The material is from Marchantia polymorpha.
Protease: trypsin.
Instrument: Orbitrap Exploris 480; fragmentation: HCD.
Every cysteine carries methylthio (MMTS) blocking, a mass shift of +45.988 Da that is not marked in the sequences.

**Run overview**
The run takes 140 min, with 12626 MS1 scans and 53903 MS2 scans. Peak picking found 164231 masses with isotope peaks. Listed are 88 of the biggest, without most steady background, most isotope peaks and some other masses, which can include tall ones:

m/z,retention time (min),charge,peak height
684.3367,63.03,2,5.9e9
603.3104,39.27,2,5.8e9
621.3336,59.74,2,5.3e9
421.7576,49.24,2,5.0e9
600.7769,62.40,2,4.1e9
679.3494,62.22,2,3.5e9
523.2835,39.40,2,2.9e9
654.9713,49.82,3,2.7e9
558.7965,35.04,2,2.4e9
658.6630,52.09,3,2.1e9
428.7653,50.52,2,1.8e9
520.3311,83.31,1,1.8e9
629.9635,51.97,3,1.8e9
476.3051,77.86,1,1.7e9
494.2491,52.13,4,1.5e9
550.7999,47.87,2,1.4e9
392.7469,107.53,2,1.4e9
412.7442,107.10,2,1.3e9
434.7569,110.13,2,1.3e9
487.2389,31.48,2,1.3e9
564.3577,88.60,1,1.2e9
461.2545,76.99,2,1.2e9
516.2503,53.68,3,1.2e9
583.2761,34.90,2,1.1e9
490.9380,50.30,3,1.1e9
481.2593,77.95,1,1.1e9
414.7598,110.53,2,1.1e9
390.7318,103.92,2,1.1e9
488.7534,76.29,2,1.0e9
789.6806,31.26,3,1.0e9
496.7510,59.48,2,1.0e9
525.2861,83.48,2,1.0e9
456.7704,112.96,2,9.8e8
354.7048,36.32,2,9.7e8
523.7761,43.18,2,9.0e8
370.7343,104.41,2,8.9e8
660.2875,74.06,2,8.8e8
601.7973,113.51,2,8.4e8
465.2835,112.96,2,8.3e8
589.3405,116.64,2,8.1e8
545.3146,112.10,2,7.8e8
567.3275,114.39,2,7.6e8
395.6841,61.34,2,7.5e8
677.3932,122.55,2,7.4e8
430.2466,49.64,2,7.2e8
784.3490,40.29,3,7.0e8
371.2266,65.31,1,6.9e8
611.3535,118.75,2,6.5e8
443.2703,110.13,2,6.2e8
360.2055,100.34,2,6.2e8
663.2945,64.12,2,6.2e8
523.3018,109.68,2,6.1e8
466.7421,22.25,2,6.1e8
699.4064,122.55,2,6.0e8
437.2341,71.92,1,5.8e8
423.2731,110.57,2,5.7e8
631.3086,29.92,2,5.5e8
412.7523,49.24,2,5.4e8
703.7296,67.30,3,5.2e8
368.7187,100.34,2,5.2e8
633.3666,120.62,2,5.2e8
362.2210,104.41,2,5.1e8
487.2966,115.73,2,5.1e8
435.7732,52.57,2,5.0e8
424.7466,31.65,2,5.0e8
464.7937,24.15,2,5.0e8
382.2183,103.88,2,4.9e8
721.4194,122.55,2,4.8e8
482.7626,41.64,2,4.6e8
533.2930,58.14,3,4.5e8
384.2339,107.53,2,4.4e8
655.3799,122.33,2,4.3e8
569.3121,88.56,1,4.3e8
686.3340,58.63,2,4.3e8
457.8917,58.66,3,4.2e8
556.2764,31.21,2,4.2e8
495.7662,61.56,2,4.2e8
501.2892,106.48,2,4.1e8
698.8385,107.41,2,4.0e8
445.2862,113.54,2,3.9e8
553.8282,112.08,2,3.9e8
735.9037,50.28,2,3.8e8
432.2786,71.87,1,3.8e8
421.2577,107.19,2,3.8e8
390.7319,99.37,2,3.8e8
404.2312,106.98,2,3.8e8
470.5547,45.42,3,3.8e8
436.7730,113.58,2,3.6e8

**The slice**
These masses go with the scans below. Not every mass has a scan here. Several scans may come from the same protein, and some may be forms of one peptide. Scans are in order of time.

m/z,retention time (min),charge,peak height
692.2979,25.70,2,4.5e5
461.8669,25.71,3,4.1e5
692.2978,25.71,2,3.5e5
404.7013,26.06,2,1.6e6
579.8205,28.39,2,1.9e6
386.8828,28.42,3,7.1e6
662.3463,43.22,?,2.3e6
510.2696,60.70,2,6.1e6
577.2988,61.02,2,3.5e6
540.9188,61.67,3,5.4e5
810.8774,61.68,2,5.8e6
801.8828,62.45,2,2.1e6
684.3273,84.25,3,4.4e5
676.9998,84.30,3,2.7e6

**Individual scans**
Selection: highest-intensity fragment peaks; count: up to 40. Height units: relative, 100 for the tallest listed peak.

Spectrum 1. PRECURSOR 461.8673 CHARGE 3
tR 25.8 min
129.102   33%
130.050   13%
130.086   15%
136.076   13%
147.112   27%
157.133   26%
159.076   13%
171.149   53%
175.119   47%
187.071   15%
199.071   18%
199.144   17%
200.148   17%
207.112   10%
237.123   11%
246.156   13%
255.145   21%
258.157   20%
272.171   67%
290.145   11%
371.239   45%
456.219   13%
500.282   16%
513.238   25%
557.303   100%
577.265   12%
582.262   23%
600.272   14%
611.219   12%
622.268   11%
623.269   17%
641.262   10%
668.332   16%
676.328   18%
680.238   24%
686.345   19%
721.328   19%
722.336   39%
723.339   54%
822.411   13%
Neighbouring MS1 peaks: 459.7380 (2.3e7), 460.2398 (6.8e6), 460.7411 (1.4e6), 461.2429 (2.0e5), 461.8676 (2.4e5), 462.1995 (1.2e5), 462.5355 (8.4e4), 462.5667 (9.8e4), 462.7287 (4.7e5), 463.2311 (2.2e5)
Leading candidate: RTS(ph)EGSEGEVPR 0.90; RT(ph)SEGSEGEVPR 0.05
Protein: non-specific serine/threonine protein kinase (AXG93_2587s1380, A0A176WSA1)
Peak annotations (best match):
159.076	EG-CO internal
175.119	y1
187.071	EG internal
255.145	y2-NH3
258.157	b2
272.171	y2
371.239	y3
456.219	b4-H3PO4
500.282	y4
513.238	b5-H3PO4
557.303	y5
600.272	b6-H3PO4
611.219	b5
668.332	y6-H2O
680.238	b6-H2O
686.345	y6

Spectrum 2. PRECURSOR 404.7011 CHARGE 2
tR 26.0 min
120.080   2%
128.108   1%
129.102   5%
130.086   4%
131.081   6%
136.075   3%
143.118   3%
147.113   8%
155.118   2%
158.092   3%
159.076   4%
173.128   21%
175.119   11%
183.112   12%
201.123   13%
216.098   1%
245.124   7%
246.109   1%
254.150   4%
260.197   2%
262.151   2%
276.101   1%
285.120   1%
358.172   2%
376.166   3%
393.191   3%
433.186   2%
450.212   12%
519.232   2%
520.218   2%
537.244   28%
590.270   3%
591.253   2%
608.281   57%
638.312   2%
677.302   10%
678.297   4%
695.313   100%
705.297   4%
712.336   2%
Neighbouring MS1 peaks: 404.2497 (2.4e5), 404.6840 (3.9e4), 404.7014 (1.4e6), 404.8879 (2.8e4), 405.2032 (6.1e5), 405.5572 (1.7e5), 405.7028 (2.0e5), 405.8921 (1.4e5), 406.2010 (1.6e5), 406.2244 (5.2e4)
Leading candidate: ISASGMSR 0.99
Protein: non-specific serine/threonine protein kinase (AXG93_2587s1380, A0A176WSA1)
Peak annotations:
131.081	SA-CO internal
158.092	y1-NH3
159.076	SA internal
173.128	a2
175.119	y1
183.112	b2-H2O
201.123	b2
216.098	ASG internal
245.124	y2-NH3
246.109	SAS internal
254.150	b3-H2O
262.151	y2
276.101	SGM internal
376.166	y3-NH3
393.191	y3
433.186	y4-NH3
450.212	y4
519.232	y5-H2O
520.218	y5-NH3
537.244	y5
590.270	y6-H2O
591.253	y6-NH3
608.281	y6
677.302	y7-H2O
695.313	y7

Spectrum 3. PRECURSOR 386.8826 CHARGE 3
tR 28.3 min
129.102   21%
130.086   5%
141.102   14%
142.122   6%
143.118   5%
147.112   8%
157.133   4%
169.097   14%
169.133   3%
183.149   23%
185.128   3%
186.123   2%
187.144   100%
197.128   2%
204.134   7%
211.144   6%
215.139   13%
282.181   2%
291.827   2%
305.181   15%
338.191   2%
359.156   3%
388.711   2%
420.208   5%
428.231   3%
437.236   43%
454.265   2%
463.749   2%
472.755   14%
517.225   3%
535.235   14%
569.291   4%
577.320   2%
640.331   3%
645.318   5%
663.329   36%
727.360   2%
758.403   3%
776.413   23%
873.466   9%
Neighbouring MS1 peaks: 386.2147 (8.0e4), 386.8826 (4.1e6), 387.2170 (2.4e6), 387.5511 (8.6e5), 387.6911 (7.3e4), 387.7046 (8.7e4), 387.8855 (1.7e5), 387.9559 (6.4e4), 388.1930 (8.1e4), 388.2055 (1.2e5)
Leading candidate: TIAPIKDDTGK 0.99
Protein: non-specific serine/threonine protein kinase (AXG93_2587s1380, A0A176WSA1)
Peak annotations:
129.102	y1-H2O
130.086	y1-NH3
141.102	AP-CO internal
147.112	y1
157.133	IA-CO internal
169.097	AP internal
183.149	PI-CO internal
185.128	IA internal
186.123	y2-H2O
187.144	a2
197.128	b2-H2O
204.134	y2
211.144	PI internal
215.139	b2
282.181	IAP internal
291.827	y8+++
305.181	y3
359.156	KDD internal
388.711	y7++
420.208	y4
428.231	y8-H2O++
437.236	y8++
454.265	PIKD internal
463.749	y9-H2O++
472.755	y9++
517.225	y5-H2O
535.235	y5
569.291	PIKDD internal
645.318	y6-H2O
663.329	y6
758.403	y7-H2O
776.413	y7
873.466	y8

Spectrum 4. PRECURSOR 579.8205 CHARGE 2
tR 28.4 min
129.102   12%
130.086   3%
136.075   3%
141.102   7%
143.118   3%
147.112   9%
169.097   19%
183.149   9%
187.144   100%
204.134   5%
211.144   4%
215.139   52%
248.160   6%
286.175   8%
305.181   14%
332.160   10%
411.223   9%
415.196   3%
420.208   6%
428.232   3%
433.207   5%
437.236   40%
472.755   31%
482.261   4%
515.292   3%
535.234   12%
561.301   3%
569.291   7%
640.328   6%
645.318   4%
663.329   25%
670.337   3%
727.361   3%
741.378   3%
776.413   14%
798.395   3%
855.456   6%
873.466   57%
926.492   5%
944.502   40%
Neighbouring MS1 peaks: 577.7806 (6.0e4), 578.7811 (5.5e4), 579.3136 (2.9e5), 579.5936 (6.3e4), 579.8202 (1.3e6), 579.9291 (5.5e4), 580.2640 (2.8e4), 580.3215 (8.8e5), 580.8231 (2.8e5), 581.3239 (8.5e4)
Same neutral mass as scan 3, at another charge and at about the same time. Recurring here: that scan's y3, y4, y5, y6, y7, y8, y8++ and y9++.
Leading candidate: TIAPIKDDTGK 0.99
Protein: non-specific serine/threonine protein kinase (AXG93_2587s1380, A0A176WSA1)
Peak annotations:
129.102	y1-H2O
130.086	y1-NH3
141.102	AP-CO internal
147.112	y1
169.097	AP internal
183.149	PI-CO internal
187.144	a2
204.134	y2
211.144	PI internal
215.139	b2
286.175	b3
305.181	y3
420.208	y4
428.232	y8-H2O++
437.236	y8++
472.755	y9++
535.234	y5
569.291	PIKDD internal
645.318	y6-H2O
663.329	y6
670.337	PIKDDT internal
776.413	y7
855.456	y8-H2O
873.466	y8
926.492	y9-H2O
944.502	y9

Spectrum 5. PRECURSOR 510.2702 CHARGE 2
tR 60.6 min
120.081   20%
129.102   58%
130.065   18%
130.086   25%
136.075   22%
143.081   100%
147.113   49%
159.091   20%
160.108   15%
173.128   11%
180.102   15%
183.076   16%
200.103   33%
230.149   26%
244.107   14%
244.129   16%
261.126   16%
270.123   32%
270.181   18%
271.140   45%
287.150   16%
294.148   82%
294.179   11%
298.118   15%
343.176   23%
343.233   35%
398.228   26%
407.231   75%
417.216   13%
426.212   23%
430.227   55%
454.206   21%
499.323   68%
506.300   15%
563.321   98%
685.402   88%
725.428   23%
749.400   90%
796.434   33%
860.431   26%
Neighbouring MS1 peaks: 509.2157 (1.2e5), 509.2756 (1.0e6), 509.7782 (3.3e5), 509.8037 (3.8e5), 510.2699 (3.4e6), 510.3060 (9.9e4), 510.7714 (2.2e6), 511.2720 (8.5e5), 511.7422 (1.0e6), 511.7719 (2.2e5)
Leading candidate: AAQWGVLM(ox)K 0.99
Protein: non-specific serine/threonine protein kinase (AXG93_2587s1380, A0A176WSA1)
Peak annotations:
129.102	y1-H2O
130.086	y1-NH3
143.081	b2
147.113	y1
159.091	Imm-W
200.103	AQ internal
230.149	y2-CH4SO
244.107	WG internal
261.126	LM(ox) internal
270.181	GVL internal
271.140	b3
294.148	y2
343.176	WGV internal
343.233	y3-CH4SO
407.231	y3
417.216	GVLM(ox) internal
499.323	y5-CH4SO
506.300	y4
563.321	y5
685.402	y6-CH4SO
749.400	y6
860.431	y7-NH3

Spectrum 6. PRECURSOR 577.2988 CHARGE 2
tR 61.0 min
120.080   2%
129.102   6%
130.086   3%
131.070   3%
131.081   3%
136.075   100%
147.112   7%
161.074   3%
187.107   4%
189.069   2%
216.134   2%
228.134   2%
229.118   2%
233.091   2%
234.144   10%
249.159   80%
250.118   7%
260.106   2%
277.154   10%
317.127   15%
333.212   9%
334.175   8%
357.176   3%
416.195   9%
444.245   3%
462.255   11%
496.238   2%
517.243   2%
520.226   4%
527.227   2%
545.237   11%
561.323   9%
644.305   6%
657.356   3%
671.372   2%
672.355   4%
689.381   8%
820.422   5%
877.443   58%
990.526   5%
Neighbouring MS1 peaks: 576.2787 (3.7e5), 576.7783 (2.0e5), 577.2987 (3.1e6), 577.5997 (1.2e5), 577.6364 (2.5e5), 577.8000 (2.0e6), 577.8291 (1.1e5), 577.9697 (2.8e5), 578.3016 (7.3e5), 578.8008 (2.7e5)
Leading candidate: YIGMQVEVSK 0.99
Protein: non-specific serine/threonine protein kinase (AXG93_2587s1380, A0A176WSA1)
Peak annotations:
129.102	y1-H2O
130.086	y1-NH3
136.075	Imm-Y
147.112	y1
161.074	GM-CO internal
187.107	VS internal
189.069	GM internal
216.134	y2-H2O
228.134	QV internal
229.118	VE internal
234.144	y2
249.159	a2
260.106	MQ internal
277.154	b2
317.127	GMQ internal
333.212	y3
334.175	b3
357.176	QVE internal
416.195	GMQV internal
444.245	y4-H2O
462.255	y4
561.323	y5
671.372	y6-H2O
672.355	y6-NH3
689.381	y6
820.422	y7
877.443	y8
990.526	y9

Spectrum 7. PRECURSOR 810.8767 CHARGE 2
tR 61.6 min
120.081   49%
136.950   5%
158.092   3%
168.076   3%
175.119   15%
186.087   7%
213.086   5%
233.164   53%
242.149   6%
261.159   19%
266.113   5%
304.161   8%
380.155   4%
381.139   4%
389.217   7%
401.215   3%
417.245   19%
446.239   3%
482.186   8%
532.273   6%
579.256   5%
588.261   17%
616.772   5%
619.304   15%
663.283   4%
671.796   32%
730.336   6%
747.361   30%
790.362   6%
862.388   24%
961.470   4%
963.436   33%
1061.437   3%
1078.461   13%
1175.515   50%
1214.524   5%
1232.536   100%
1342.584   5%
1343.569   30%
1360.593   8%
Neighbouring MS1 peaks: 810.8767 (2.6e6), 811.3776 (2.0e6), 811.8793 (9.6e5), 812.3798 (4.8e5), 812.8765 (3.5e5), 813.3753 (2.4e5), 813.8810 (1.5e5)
Leading candidate: FLQGPDTDQSDIER 0.99
Protein: non-specific serine/threonine protein kinase (AXG93_2587s1380, A0A176WSA1)
Peak annotations:
120.081	Imm-F
158.092	y1-NH3
175.119	y1
186.087	QG internal
213.086	PD internal
233.164	a2
242.149	LQ internal
261.159	b2
304.161	y2
389.217	b3
417.245	y3
446.239	b4
532.273	y4
579.256	y10-H2O++
588.261	y10++
616.772	y11++
619.304	y5
671.796	y12-H2O++
730.336	y6-NH3
747.361	y6
862.388	y7
963.436	y8
1061.437	y9-NH3
1078.461	y9
1175.515	y10
1214.524	y11-H2O
1232.536	y11
1342.584	y12-H2O
1343.569	y12-NH3
1360.593	y12

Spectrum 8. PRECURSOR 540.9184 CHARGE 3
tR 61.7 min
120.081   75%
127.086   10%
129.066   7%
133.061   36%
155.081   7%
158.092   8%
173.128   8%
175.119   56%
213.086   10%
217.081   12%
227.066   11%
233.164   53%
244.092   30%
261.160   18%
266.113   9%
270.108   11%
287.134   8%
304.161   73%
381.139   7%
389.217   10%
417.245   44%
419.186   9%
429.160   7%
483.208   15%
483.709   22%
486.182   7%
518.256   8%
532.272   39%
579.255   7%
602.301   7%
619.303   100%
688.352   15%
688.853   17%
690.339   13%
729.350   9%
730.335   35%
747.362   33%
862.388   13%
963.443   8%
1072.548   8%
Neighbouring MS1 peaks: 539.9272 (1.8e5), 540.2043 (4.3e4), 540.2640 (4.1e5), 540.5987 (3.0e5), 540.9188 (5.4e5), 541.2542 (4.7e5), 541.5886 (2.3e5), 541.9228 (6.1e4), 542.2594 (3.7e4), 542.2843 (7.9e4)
Same neutral mass as scan 7, at another charge and at about the same time. Recurring here: scan 7's y1, y2, y3, y4, y5, y6, y7 and y8.
Leading candidate: FLQGPDTDQSDIER 0.99
Protein: non-specific serine/threonine protein kinase (AXG93_2587s1380, A0A176WSA1)
Peak annotations:
120.081	Imm-F
127.086	GP-CO internal
155.081	GP internal
158.092	y1-NH3
175.119	y1
213.086	PD internal
217.081	DT internal
233.164	a2
244.092	DQ internal
261.160	b2
270.108	GPD internal
287.134	y2-NH3
304.161	y2
389.217	b3
417.245	y3
429.160	PDTD internal
532.272	y4
579.255	y10-H2O++
619.303	y5
729.350	y6-H2O
730.335	y6-NH3
747.362	y6
862.388	y7
963.443	y8

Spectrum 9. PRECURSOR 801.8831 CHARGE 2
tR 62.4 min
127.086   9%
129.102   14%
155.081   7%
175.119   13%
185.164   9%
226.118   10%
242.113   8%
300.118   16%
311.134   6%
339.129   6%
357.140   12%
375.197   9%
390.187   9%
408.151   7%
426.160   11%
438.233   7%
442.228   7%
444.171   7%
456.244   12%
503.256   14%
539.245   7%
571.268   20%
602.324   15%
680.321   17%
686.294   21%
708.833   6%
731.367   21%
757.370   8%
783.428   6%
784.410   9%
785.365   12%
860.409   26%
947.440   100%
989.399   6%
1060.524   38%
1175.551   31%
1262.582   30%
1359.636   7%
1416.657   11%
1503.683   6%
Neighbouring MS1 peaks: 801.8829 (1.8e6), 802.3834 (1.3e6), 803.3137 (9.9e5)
Leading candidate: VSGPSDLSEEVQAER 0.99
Protein: non-specific serine/threonine protein kinase (AXG93_2587s1380, A0A176WSA1)
Peak annotations:
127.086	GP-CO internal
155.081	GP internal
175.119	y1
226.118	b3-H2O
242.113	SGP internal
300.118	PSD internal
357.140	GPSD internal
375.197	y3
503.256	y4
602.324	y5
680.321	y12++
708.833	y13++
731.367	y6
860.409	y7
947.440	y8
1060.524	y9
1175.551	y10
1262.582	y11
1359.636	y12
1416.657	y13
1503.683	y14

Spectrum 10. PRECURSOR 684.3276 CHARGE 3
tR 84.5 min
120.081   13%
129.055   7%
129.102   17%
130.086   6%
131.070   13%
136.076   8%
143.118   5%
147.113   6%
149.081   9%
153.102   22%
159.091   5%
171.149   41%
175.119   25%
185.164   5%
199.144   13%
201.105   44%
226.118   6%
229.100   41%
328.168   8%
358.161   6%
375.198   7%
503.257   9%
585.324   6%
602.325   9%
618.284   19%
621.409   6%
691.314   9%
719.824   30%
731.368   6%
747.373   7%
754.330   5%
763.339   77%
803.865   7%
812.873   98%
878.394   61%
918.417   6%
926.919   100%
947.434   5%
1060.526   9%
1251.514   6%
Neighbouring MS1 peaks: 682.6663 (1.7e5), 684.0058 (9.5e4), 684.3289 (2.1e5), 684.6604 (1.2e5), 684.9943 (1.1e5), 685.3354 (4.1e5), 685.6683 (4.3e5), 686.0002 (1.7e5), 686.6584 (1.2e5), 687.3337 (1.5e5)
Against scan 9, this peptide measures about 448.21 Da heavier. The peaks in common include scan 9's y1, y3, y4, y5, y6, y8 and y9.
Leading candidate: VVPMVSGPSDLSEEVQAER, carrying a sodium ion in place of a proton (+21.982 Da) at an undetermined site 0.90
Protein: non-specific serine/threonine protein kinase (AXG93_2587s1380, A0A176WSA1)
Peak annotations:
171.149	a2
175.119	y1
199.144	b2
201.105	PM-CO internal
229.100	PM internal
328.168	VPM internal
358.161	EEV internal
375.198	y3
503.257	y4
602.325	y5
618.284	y17+++
691.314	y12++
719.824	y13++
731.368	y6
754.330	y14-H2O++
763.339	y14++
803.865	y15-H2O++
812.873	y15++
878.394	y16++
926.919	y17++
947.434	y8
1060.526	y9

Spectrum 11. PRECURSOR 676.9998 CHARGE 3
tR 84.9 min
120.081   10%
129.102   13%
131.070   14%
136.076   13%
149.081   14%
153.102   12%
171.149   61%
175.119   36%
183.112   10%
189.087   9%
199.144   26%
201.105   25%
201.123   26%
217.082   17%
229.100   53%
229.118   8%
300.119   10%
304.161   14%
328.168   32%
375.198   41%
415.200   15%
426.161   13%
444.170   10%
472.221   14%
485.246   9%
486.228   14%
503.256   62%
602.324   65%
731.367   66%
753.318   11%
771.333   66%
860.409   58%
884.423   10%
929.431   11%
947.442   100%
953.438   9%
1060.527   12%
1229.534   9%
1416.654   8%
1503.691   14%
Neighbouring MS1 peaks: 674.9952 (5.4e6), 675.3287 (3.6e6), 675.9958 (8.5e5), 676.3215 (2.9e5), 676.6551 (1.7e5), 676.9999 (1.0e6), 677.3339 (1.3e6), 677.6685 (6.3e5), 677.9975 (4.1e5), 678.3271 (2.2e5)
Compared with scan 10, the neutral mass is about 21.98 Da lighter. Shared peaks include that scan's b2, y1, y3, y4, y5, y6, y8 and y9.
Leading candidate: VVPMVSGPSDLSEEVQAER 0.99
Protein: non-specific serine/threonine protein kinase (AXG93_2587s1380, A0A176WSA1)
Peak annotations:
171.149	a2
175.119	y1
183.112	LS-H2O internal
189.087	SE-CO internal
199.144	b2
201.105	PM-CO internal
201.123	LS internal
217.082	SE internal
229.100	PM internal
229.118	DL internal
300.119	PSD internal
304.161	y2
328.168	VPM internal
375.198	y3
415.200	PMVS internal
472.221	PMVSG internal
485.246	y4-H2O
486.228	y4-NH3
503.256	y4
602.324	y5
731.367	y6
860.409	y7
929.431	y8-H2O
947.442	y8
1060.527	y9
1416.654	y13
1503.691	y14

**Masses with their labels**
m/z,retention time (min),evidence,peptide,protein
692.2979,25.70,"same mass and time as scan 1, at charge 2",RTS(ph)EGSEGEVPR (site uncertain),non-specific serine/threonine protein kinase (A0A176WSA1)
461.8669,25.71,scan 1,RTS(ph)EGSEGEVPR (site uncertain),non-specific serine/threonine protein kinase (A0A176WSA1)
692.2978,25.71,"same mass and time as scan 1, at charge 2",RTS(ph)EGSEGEVPR (site uncertain),non-specific serine/threonine protein kinase (A0A176WSA1)
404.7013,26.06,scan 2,ISASGMSR,non-specific serine/threonine protein kinase (A0A176WSA1)
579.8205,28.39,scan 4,TIAPIKDDTGK,non-specific serine/threonine protein kinase (A0A176WSA1)
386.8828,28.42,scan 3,TIAPIKDDTGK,non-specific serine/threonine protein kinase (A0A176WSA1)
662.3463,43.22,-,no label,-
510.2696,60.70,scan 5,AAQWGVLM(ox)K,non-specific serine/threonine protein kinase (A0A176WSA1)
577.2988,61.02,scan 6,YIGMQVEVSK,non-specific serine/threonine protein kinase (A0A176WSA1)
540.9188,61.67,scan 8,FLQGPDTDQSDIER,non-specific serine/threonine protein kinase (A0A176WSA1)
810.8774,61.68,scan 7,FLQGPDTDQSDIER,non-specific serine/threonine protein kinase (A0A176WSA1)
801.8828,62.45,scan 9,VSGPSDLSEEVQAER,non-specific serine/threonine protein kinase (A0A176WSA1)
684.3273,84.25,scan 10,"VVPMVSGPSDLSEEVQAER plus a sodium ion in place of a proton (+21.982 Da), site not determined",non-specific serine/threonine protein kinase (A0A176WSA1)
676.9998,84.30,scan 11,VVPMVSGPSDLSEEVQAER,non-specific serine/threonine protein kinase (A0A176WSA1)

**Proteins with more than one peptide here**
- Scans 1, 2, 3, 4, 5, 6, 7, 8, 9, 10 and 11: 8 peptides of non-specific serine/threonine protein kinase (AXG93_2587s1380, A0A176WSA1). These scans cover residues 212-239, 258-277, 330-343, 373-383 and 387-396 of its 1115 residues.